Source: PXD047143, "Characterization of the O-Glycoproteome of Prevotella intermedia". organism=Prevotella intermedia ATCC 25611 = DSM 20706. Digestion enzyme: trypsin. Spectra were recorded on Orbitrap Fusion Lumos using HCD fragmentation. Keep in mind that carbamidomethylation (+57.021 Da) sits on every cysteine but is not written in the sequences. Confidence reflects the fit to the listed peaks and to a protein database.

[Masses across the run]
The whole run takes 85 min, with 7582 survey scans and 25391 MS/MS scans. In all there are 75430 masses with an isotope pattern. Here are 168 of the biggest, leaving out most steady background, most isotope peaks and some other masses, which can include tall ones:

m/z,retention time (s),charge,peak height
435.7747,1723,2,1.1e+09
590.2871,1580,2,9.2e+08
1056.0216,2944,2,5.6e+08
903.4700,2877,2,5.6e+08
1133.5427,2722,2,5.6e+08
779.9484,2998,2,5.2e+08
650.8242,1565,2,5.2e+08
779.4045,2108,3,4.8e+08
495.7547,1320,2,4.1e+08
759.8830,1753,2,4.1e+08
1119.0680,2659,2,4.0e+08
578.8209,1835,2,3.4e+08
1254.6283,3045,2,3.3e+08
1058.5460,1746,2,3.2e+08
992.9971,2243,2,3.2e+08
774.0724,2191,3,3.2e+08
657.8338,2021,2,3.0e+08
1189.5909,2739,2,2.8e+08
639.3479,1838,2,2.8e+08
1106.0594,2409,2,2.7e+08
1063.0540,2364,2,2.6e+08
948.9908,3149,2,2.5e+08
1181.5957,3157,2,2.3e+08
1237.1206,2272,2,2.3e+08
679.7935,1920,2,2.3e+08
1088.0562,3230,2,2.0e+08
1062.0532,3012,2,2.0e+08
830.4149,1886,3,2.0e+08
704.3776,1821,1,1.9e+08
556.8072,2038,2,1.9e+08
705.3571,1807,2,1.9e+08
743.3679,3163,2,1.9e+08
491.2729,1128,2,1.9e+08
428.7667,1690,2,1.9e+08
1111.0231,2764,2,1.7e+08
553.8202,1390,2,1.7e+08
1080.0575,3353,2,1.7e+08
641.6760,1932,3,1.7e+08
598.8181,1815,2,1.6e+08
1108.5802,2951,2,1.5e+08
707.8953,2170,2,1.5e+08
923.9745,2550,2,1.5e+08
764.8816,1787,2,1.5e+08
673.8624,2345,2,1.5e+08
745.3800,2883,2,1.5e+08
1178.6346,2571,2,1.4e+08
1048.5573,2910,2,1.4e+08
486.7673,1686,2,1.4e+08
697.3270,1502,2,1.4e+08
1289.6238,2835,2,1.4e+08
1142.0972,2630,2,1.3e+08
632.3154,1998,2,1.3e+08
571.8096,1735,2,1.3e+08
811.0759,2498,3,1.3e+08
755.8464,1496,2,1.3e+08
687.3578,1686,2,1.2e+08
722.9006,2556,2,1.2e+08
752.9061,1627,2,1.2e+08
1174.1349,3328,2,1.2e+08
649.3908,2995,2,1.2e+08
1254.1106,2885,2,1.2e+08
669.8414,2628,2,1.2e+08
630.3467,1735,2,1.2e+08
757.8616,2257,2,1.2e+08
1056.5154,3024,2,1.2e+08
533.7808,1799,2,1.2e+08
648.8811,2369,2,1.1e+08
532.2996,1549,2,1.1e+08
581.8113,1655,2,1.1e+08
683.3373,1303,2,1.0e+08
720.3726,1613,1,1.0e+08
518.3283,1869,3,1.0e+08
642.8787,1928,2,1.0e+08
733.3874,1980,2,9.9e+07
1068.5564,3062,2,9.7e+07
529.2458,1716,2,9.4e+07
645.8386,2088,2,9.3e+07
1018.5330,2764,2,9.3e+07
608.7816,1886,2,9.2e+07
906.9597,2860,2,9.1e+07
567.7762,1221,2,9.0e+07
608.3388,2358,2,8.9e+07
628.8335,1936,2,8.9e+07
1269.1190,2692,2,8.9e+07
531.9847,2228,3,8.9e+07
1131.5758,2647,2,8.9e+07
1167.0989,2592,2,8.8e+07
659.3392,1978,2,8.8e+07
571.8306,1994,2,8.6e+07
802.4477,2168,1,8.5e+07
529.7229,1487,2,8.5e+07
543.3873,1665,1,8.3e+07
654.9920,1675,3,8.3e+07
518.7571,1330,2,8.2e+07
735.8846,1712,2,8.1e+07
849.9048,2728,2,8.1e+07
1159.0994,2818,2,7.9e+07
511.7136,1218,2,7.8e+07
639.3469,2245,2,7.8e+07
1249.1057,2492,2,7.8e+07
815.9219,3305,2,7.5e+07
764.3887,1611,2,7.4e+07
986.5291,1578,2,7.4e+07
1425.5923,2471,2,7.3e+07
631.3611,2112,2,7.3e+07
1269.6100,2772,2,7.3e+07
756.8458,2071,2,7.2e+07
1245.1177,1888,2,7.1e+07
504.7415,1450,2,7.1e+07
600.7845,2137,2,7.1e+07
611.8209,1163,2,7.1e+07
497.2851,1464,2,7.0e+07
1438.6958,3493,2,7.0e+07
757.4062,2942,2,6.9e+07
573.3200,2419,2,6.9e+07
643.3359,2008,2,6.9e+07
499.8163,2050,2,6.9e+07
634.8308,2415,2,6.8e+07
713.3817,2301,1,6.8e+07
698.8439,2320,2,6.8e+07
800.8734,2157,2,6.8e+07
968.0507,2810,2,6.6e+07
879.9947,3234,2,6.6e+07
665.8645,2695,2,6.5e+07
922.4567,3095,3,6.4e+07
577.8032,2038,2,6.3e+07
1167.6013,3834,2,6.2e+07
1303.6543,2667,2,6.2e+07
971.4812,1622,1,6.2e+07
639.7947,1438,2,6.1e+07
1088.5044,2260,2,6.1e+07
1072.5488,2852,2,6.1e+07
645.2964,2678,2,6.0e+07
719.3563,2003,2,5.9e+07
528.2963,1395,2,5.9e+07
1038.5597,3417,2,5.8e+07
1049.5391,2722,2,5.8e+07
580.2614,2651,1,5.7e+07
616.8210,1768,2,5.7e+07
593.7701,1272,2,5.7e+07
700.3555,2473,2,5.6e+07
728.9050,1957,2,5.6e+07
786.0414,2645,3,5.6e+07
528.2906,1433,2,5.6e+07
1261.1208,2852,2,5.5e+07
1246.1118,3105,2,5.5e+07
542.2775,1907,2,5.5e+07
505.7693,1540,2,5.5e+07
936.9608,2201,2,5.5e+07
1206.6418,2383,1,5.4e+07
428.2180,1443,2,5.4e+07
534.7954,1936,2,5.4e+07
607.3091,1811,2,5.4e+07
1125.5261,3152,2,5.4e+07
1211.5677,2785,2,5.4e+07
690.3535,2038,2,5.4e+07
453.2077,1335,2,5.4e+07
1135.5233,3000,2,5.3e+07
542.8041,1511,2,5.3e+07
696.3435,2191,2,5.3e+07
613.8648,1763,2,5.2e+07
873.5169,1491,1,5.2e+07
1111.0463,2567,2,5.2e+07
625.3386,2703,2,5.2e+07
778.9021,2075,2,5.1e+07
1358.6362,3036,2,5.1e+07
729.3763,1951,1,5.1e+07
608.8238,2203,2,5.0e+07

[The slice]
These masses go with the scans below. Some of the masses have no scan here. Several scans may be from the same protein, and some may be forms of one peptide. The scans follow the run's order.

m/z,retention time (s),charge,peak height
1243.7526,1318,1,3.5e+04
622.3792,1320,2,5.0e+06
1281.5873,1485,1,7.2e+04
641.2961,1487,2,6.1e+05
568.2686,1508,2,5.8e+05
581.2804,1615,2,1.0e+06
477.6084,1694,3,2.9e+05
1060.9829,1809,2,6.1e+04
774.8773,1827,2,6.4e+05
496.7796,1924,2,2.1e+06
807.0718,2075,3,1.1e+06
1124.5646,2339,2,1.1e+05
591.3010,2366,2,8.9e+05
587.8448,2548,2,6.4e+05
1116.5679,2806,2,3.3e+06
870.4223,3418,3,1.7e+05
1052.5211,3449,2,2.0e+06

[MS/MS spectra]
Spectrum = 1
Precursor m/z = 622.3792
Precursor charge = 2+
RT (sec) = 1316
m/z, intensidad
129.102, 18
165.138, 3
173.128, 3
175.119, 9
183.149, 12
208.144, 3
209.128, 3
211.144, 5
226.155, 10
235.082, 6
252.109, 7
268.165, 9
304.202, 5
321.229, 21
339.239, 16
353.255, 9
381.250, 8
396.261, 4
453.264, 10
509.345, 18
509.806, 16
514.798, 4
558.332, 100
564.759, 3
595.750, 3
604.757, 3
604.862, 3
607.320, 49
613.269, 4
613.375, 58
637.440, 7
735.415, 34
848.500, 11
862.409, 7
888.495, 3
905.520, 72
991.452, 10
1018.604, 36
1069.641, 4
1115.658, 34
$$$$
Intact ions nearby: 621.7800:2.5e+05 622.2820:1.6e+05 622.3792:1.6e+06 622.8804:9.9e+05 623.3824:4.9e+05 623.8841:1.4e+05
First choice: KPIGIKPTYAR (99%)
Identified fragments: 175.12 = y1+, 607.32 = y5+, 735.42 = y6+, 848.50 = y7+, 905.52 = y8+, 453.26 = y8++, 1018.60 = y9+, 509.81 = y9++, 1115.66 = y10+, 558.33 = y10++, 226.16 = b2+, 339.24 = b3+, 396.26 = b4+, 509.35 = b5+, 637.44 = b6+, 1069.64 = b10+, 888.50 = y8-NH3+, 208.14 = b2-H2O+, 209.13 = b2-NH3+, 321.23 = b3-H2O+, 613.38 = prec-H2O++, 183.15 = int. PI-CO, 211.14 = int. PI, 268.17 = int. PIG, 381.25 = int. PIGI

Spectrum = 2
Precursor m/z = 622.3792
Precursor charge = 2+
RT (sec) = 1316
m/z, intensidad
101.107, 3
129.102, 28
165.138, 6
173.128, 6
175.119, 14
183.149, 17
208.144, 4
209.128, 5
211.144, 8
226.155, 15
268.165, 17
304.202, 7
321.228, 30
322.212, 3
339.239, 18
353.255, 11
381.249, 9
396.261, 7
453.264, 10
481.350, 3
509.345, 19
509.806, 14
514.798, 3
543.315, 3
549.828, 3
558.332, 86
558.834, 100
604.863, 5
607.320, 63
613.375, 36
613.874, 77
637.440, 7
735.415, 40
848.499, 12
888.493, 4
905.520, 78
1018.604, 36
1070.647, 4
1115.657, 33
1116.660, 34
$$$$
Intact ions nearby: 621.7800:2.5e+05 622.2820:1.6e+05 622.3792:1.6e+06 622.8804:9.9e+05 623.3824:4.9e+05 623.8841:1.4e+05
The same precursor as scan 1 and at about the same time. Recurring here: scan 1's y6+, y7+, y8+, y8++, y9+, y9++, y10+ and y10++.
First choice: KPIGIKPTYAR (99%)
Identified fragments: 175.12 = y1+, 607.32 = y5+, 735.42 = y6+, 848.50 = y7+, 905.52 = y8+, 453.26 = y8++, 1018.60 = y9+, 509.81 = y9++, 1115.66 = y10+, 558.33 = y10++, 226.16 = b2+, 339.24 = b3+, 396.26 = b4+, 509.35 = b5+, 637.44 = b6+, 888.49 = y8-NH3+, 208.14 = b2-H2O+, 209.13 = b2-NH3+, 321.23 = b3-H2O+, 322.21 = b3-NH3+, 101.11 = a1+, 481.35 = a5+, 613.38 = prec-H2O++, 183.15 = int. PI-CO, 211.14 = int. PI, 268.17 = int. PIG, 381.25 = int. PIGI, 558.83 = y10++ isotope, 1116.66 = y10+ isotope

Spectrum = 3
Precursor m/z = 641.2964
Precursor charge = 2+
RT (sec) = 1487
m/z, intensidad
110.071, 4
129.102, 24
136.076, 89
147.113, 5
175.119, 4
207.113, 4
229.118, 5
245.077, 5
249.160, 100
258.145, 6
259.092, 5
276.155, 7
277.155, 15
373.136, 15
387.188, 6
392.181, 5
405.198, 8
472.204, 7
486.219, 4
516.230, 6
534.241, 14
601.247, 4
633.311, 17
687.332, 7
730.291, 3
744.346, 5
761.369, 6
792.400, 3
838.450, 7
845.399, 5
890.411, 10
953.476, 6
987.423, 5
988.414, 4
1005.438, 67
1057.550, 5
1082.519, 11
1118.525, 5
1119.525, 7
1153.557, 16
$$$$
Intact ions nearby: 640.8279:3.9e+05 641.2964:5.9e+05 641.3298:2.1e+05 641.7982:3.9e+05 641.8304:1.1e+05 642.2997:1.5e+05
First choice: YIDEQVEEEK (99%)
Identified fragments: 147.11 = y1+, 276.16 = y2+, 405.20 = y3+, 534.24 = y4+, 633.31 = y5+, 761.37 = y6+, 890.41 = y7+, 1005.44 = y8+, 1118.53 = y9+, 277.16 = b2+, 392.18 = b3+, 129.10 = y1-H2O+, 258.15 = y2-H2O+, 387.19 = y3-H2O+, 516.23 = y4-H2O+, 744.35 = y6-NH3+, 987.42 = y8-H2O+, 249.16 = a2+, 229.12 = int. ID, 245.08 = int. DE, 259.09 = int. EE, 373.14 = int. DEQ, 472.20 = int. DEQV, 486.22 = int. IDEQ, 136.08 = imm. Y, 1119.53 = y9+ isotope

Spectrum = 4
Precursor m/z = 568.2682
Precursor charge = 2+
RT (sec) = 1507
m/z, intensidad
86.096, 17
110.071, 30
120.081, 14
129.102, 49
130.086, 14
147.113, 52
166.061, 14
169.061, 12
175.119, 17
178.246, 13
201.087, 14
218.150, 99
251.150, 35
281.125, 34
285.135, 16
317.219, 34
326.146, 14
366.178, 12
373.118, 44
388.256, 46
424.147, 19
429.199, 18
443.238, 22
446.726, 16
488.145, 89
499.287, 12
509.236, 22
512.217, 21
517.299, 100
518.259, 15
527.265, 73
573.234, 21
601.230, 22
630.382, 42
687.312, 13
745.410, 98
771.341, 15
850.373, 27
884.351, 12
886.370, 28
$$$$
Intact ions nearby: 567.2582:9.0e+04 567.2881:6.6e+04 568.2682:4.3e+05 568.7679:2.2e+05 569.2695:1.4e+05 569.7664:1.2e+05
First choice: EGGM[+15.9949]DIEAVAK (99%)
Identified fragments: 147.11 = y1+, 218.15 = y2+, 317.22 = y3+, 388.26 = y4+, 517.30 = y5+, 630.38 = y6+, 745.41 = y7+, 446.73 = y8++, 129.10 = y1-H2O+, 130.09 = y1-NH3+, 499.29 = y5-H2O+, 169.06 = b2-H2O+, 373.12 = b4-H2O+, 488.15 = b5-H2O+, 601.23 = b6-H2O+, 201.09 = int. EA, 429.20 = int. DIEA, 86.10 = imm. L/I

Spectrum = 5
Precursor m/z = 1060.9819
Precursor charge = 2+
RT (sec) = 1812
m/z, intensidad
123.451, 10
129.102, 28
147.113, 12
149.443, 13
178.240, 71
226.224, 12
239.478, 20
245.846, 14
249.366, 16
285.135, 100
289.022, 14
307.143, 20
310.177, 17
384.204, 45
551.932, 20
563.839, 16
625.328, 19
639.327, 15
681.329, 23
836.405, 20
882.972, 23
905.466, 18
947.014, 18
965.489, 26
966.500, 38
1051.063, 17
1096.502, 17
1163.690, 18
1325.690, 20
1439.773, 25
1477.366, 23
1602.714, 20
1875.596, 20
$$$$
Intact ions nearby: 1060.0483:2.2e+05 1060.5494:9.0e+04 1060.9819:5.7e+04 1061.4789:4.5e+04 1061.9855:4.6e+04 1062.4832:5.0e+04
First choice: FHVATTM[+15.9949]SEAGHMAVDLCK (80%); alternatively FHVATTMSEAGHM[+15.9949]AVDLCK (10%)
Identified fragments (best match): 147.11 = y1+, 307.14 = y2+, 836.41 = y7+, 285.14 = b2+, 384.20 = b3+, 129.10 = y1-H2O+, 639.33 = b6-H2O+

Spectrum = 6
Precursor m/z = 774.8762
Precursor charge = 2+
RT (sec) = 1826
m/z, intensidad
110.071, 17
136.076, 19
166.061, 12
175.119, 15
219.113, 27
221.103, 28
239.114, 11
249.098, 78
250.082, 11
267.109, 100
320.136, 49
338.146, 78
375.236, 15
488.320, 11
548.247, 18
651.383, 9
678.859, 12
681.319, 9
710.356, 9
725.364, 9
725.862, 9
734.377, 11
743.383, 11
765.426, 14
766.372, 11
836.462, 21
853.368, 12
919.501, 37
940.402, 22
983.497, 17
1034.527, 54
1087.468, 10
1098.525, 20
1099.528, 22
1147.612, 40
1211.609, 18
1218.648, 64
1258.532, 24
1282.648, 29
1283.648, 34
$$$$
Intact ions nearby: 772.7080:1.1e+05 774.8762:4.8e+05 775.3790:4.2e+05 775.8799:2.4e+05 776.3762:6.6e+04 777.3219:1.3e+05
First choice: EHALDM[+15.9949]ANYLVTR (99%)
Identified fragments: 175.12 = y1+, 375.24 = y3+, 488.32 = y4+, 651.38 = y5+, 765.43 = y6+, 836.46 = y7+, 983.50 = y8+, 1098.53 = y9+, 1211.61 = y10+, 1282.65 = y11+, 710.36 = y12++, 267.11 = b2+, 338.15 = b3+, 919.50 = y8-CH4SO+, 1034.53 = y9-CH4SO+, 1147.61 = y10-CH4SO+, 1218.65 = y11-CH4SO+, 249.10 = b2-H2O+, 320.14 = b3-H2O+, 548.25 = b5-H2O+, 239.11 = a2+, 766.37 = prec-NH3++, 110.07 = imm. H, 136.08 = imm. Y, 1099.53 = y9+ isotope, 1283.65 = y11+ isotope

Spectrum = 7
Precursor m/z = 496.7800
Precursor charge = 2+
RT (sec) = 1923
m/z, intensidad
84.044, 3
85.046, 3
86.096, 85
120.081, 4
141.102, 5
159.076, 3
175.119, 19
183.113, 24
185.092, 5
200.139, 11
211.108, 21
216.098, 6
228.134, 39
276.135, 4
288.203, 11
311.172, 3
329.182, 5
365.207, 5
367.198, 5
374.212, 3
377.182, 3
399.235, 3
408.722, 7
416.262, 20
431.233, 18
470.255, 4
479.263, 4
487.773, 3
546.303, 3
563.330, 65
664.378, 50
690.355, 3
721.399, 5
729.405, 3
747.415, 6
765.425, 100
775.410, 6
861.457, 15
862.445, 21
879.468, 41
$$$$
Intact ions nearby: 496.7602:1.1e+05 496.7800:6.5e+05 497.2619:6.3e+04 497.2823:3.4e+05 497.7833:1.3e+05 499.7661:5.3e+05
First choice: LNTTFQLR (99%)
Identified fragments: 175.12 = y1+, 288.20 = y2+, 416.26 = y3+, 563.33 = y4+, 664.38 = y5+, 765.43 = y6+, 879.47 = y7+, 228.13 = b2+, 329.18 = b3+, 399.24 = y3-NH3+, 546.30 = y4-NH3+, 747.42 = y6-H2O+, 374.21 = y6-H2O++, 861.46 = y7-H2O+, 862.45 = y7-NH3+, 431.23 = y7-H2O++, 211.11 = b2-NH3+, 311.17 = b3-H2O+, 200.14 = a2+, 487.77 = prec-H2O++, 216.10 = int. NT, 276.14 = int. FQ, 377.18 = int. TFQ, 84.04 = imm. Q-NH3, 86.10 = imm. L/I, 120.08 = imm. F

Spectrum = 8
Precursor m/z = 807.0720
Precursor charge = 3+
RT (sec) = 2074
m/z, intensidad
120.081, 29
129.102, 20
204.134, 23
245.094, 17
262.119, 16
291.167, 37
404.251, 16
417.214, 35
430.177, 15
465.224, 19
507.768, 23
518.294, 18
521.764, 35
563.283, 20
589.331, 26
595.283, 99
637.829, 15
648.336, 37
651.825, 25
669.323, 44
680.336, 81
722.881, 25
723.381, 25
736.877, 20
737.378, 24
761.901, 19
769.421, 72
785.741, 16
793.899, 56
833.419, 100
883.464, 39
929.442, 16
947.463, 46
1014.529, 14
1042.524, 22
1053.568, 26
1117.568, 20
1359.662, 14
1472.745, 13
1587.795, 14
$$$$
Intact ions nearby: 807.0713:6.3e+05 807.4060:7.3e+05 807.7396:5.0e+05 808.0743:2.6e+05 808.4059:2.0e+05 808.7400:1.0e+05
First choice: FNNHRPYLM[+15.9949]LGINPM[+15.9949]ANLSGK (99%)
Identified fragments: 204.13 = y2+, 291.17 = y3+, 404.25 = y4+, 518.29 = y5+, 589.33 = y6+, 833.42 = y8+, 417.21 = y8++, 947.46 = y9+, 1117.57 = y11+, 262.12 = b2+, 669.32 = b5+, 929.44 = b7+, 465.22 = b7++, 1042.52 = b8+, 521.76 = b8++, 595.28 = b9++, 651.83 = b10++, 1359.66 = b11+, 680.34 = b11++, 1472.75 = b12+, 736.88 = b12++, 793.90 = b13++, 129.10 = y1-H2O+, 769.42 = y8-CH4SO+, 883.46 = y9-CH4SO+, 1053.57 = y11-CH4SO+, 737.38 = y14-NH3++, 245.09 = b2-NH3+, 1014.53 = a8+, 785.74 = prec-CH4SO+++, 430.18 = int. NPM[+15.9949]A, 120.08 = imm. F

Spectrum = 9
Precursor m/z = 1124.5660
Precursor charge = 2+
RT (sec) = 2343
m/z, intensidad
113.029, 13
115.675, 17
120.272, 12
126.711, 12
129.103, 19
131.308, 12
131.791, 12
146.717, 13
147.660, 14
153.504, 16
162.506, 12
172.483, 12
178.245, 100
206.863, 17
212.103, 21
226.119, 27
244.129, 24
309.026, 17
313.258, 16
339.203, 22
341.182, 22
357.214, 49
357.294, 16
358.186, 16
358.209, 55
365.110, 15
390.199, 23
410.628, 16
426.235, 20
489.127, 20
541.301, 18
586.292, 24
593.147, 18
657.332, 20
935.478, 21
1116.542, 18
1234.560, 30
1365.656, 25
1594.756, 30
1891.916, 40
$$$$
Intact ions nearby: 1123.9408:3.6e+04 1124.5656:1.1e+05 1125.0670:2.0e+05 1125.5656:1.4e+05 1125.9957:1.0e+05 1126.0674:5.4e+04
First choice: KDIPSLQTLW[+15.9949]ETYANNPNK (35%)
Identified fragments: 358.21 = y3+, 586.29 = y5+, 657.33 = y6+, 1365.66 = y11+, 1594.76 = y13+, 1891.92 = y16+, 244.13 = b2+, 357.21 = b3+, 541.30 = b5+, 129.10 = y1-H2O+, 341.18 = y3-NH3+, 1234.56 = y10-H2O+, 226.12 = b2-H2O+, 339.20 = b3-H2O+, 212.10 = int. NP, 426.24 = int. PSLQ

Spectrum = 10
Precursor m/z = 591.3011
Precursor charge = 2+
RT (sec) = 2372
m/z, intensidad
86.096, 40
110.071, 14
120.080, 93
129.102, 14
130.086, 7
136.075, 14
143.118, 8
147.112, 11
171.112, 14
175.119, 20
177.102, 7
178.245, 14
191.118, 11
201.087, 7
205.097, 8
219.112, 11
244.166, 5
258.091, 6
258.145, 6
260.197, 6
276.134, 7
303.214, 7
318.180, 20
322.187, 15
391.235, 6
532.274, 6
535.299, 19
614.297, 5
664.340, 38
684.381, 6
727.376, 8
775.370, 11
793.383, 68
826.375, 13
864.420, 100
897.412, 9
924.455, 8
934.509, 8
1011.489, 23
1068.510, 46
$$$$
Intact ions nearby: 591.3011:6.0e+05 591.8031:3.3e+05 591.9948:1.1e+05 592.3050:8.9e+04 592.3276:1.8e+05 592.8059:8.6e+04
First choice: LGFAEENVFR (99%)
Identified fragments: 175.12 = y1+, 322.19 = y2+, 535.30 = y4+, 664.34 = y5+, 793.38 = y6+, 864.42 = y7+, 1011.49 = y8+, 1068.51 = y9+, 171.11 = b2+, 318.18 = b3+, 775.37 = y6-H2O+, 143.12 = a2+, 177.10 = int. GF-CO, 191.12 = int. FA-CO, 201.09 = int. AE, 205.10 = int. GF, 219.11 = int. FA, 276.13 = int. GFA, 86.10 = imm. L/I, 120.08 = imm. F

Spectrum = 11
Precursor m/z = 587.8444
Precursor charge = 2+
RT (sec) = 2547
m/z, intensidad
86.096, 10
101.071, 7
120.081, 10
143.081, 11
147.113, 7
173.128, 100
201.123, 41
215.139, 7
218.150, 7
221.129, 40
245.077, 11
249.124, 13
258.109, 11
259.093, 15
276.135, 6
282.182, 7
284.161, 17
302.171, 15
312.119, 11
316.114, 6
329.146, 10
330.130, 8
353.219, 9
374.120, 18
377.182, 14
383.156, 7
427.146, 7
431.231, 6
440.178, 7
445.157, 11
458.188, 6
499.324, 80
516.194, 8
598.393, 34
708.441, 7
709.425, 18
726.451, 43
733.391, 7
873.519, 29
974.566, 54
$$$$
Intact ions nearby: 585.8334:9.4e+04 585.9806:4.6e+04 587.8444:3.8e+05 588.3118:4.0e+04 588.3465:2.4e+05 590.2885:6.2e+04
First choice: SITFQVPALAK (99%)
Identified fragments: 147.11 = y1+, 218.15 = y2+, 499.32 = y5+, 598.39 = y6+, 726.45 = y7+, 873.52 = y8+, 974.57 = y9+, 201.12 = b2+, 302.17 = b3+, 709.43 = y7-NH3+, 284.16 = b3-H2O+, 431.23 = b4-H2O+, 173.13 = a2+, 215.14 = int. IT, 221.13 = int. TF-CO, 249.12 = int. TF, 276.14 = int. FQ, 282.18 = int. PAL, 353.22 = int. PALA, 377.18 = int. TFQ, 86.10 = imm. L/I, 101.07 = imm. Q, 120.08 = imm. F

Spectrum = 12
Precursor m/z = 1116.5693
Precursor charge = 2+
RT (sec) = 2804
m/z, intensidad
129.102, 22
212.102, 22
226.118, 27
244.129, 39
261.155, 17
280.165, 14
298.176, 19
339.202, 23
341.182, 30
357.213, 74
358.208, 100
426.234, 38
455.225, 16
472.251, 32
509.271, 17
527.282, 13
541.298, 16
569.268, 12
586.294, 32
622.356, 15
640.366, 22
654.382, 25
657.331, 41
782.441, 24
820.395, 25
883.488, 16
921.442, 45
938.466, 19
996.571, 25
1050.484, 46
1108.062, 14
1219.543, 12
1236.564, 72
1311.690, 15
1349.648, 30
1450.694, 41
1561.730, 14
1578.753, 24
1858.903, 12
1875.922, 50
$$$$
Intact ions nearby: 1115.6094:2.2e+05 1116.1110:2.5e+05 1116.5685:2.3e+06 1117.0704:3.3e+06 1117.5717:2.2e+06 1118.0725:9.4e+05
First choice: KDIPSLQTLWETYANNPNK (99%)
Identified fragments: 261.16 = y2+, 358.21 = y3+, 472.25 = y4+, 586.29 = y5+, 657.33 = y6+, 820.40 = y7+, 921.44 = y8+, 1050.48 = y9+, 1236.56 = y10+, 1349.65 = y11+, 1450.69 = y12+, 1578.75 = y13+, 1875.92 = y16+, 938.47 = y16++, 244.13 = b2+, 357.21 = b3+, 541.30 = b5+, 654.38 = b6+, 782.44 = b7+, 883.49 = b8+, 996.57 = b9+, 1311.69 = b11+, 129.10 = y1-H2O+, 341.18 = y3-NH3+, 455.23 = y4-NH3+, 569.27 = y5-NH3+, 1219.54 = y10-NH3+, 1561.73 = y13-NH3+, 1858.90 = y16-NH3+, 226.12 = b2-H2O+, 339.20 = b3-H2O+, 1108.06 = prec-NH3++, 212.10 = int. NP, 280.17 = int. IPS-H2O, 298.18 = int. IPS, 426.23 = int. PSLQ, 527.28 = int. PSLQT, 640.37 = int. PSLQTL

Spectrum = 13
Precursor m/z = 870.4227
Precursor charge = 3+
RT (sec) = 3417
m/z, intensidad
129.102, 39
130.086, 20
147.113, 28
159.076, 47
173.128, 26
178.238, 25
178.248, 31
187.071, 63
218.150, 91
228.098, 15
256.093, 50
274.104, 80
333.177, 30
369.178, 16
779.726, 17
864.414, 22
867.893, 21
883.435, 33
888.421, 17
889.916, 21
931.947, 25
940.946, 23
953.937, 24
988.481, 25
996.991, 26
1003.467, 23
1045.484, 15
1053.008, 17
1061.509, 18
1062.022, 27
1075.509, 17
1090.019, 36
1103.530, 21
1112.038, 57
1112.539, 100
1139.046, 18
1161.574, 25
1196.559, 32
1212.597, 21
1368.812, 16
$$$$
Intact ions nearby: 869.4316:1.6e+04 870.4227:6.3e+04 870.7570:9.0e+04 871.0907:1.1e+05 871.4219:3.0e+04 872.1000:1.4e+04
First choice: DASLTEINPLVITEQDELSAVDAK with a calcium ion in place of two protons (+37.947 Da); the site is not settled (40%)
Identified fragments: 147.11 = y1+, 218.15 = y2+, 333.18 = y3+, 883.44 = y16++, 996.99 = y18++, 1061.51 = y19++, 1112.04 = y20++, 187.07 = b2+, 274.10 = b3+, 129.10 = y1-H2O+, 130.09 = y1-NH3+, 931.95 = y17-NH3++, 988.48 = y18-NH3++, 1053.01 = y19-NH3++, 1103.53 = y20-NH3++, 256.09 = b3-H2O+, 369.18 = b4-H2O+, 159.08 = a2+, 864.41 = prec-H2O+++, 1112.54 = y20++ isotope

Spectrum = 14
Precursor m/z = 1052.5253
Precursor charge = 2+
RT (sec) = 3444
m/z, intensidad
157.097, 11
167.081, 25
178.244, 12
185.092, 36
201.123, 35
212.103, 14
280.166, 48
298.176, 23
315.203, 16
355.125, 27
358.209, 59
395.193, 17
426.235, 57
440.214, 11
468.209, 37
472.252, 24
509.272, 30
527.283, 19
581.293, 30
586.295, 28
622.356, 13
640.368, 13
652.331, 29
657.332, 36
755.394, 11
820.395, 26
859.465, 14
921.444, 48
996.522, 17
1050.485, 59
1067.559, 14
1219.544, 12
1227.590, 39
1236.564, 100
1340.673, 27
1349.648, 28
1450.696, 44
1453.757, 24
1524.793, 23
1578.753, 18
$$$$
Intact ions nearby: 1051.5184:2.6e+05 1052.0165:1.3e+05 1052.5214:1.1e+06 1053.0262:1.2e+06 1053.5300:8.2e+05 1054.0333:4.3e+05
Compared with scan 12, this peptide measures about 128.09 Da lighter. Shared peaks include scan 12's y6+, y7+, y8+, y9+, y10+, y11+, y12+ and y13+. Moved by the same mass: that scan's b8+ to 755.39 (b7+ here).
First choice: DIPSLQTLWETYANNPNK (99%)
Identified fragments: 358.21 = y3+, 472.25 = y4+, 586.30 = y5+, 657.33 = y6+, 820.40 = y7+, 921.44 = y8+, 1050.49 = y9+, 1236.56 = y10+, 1349.65 = y11+, 1450.70 = y12+, 1578.75 = y13+, 755.39 = b7+, 1219.54 = y10-NH3+, 395.19 = b4-H2O+, 201.12 = a2+, 298.18 = a3+, 157.10 = int. PS-CO, 167.08 = int. PS-H2O, 185.09 = int. PS, 212.10 = int. NP, 426.24 = int. PSLQ, 527.28 = int. PSLQT, 640.37 = int. PSLQTL

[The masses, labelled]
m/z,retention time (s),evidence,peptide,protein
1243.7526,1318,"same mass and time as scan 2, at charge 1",KPIGIKPTYAR,Uncharacterized protein (A0A0S3UK53)
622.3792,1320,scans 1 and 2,KPIGIKPTYAR,Uncharacterized protein (A0A0S3UK53)
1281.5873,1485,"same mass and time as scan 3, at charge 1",YIDEQVEEEK,Ferritin (A0A246ESF1)
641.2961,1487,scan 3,YIDEQVEEEK,Ferritin (A0A246ESF1)
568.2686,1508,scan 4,EGGM[+15.9949]DIEAVAK,sucC
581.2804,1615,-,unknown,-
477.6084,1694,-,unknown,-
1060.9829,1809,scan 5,FHVATTM[+15.9949]SEAGHMAVDLCK (site uncertain),sucC
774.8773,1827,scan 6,EHALDM[+15.9949]ANYLVTR,Ferritin (A0A246ESF1)
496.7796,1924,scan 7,LNTTFQLR,PorT family protein (A0A2D3NEN1)
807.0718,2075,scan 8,FNNHRPYLM[+15.9949]LGINPM[+15.9949]ANLSGK,PorT family protein (A0A2D3NEN1)
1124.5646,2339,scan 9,KDIPSLQTLW[+15.9949]ETYANNPNK (only a guess),"Uncharacterized protein (A0A0S3UK53), if the peptide is right"
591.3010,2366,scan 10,LGFAEENVFR,ATP-dependent DNA helicase RecQ (A0A2G9IF16)
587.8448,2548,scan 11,SITFQVPALAK,ATP-dependent DNA helicase RecQ (A0A2G9IF16)
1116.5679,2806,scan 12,KDIPSLQTLWETYANNPNK,Uncharacterized protein (A0A0S3UK53)
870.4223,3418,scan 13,DASLTEINPLVITEQDELSAVDAK with a calcium ion in place of two protons (+37.947 Da); the site is not settled (only a guess),"sucC, if the peptide is right"
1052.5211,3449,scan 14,DIPSLQTLWETYANNPNK,Uncharacterized protein (A0A0S3UK53)

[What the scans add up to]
- Scans 1, 2, 12 and 14: 3 peptides of Uncharacterized protein (PIOMA14_I_1367, A0A0S3UK53). These scans cover residues 22-32 and 58-76 of its 215 residues. Scan 9 may belong here too.
- Scans 3 and 6: 2 peptides of Ferritin (CTI18_11170, A0A246ESF1). These scans cover residues 53-65 and 124-133 of its 161 residues.
- Scans 4 and 5: 2 peptides of Succinate--CoA ligase [ADP-forming] subunit beta (sucC, A0A1P8JJ18). These scans cover residues 121-131 and 359-377 of its 377 residues. Scan 13 may belong here too.
- Scans 7 and 8: 2 peptides of PorT family protein (CTM50_10530, A0A2D3NEN1). These scans cover residues 92-99 and 150-170 of its 248 residues.
- Scans 10 and 11: 2 peptides of ATP-dependent DNA helicase RecQ (CUC04_02455, A0A2G9IF16). These scans cover residues 44-54 and 186-195 of its 638 residues.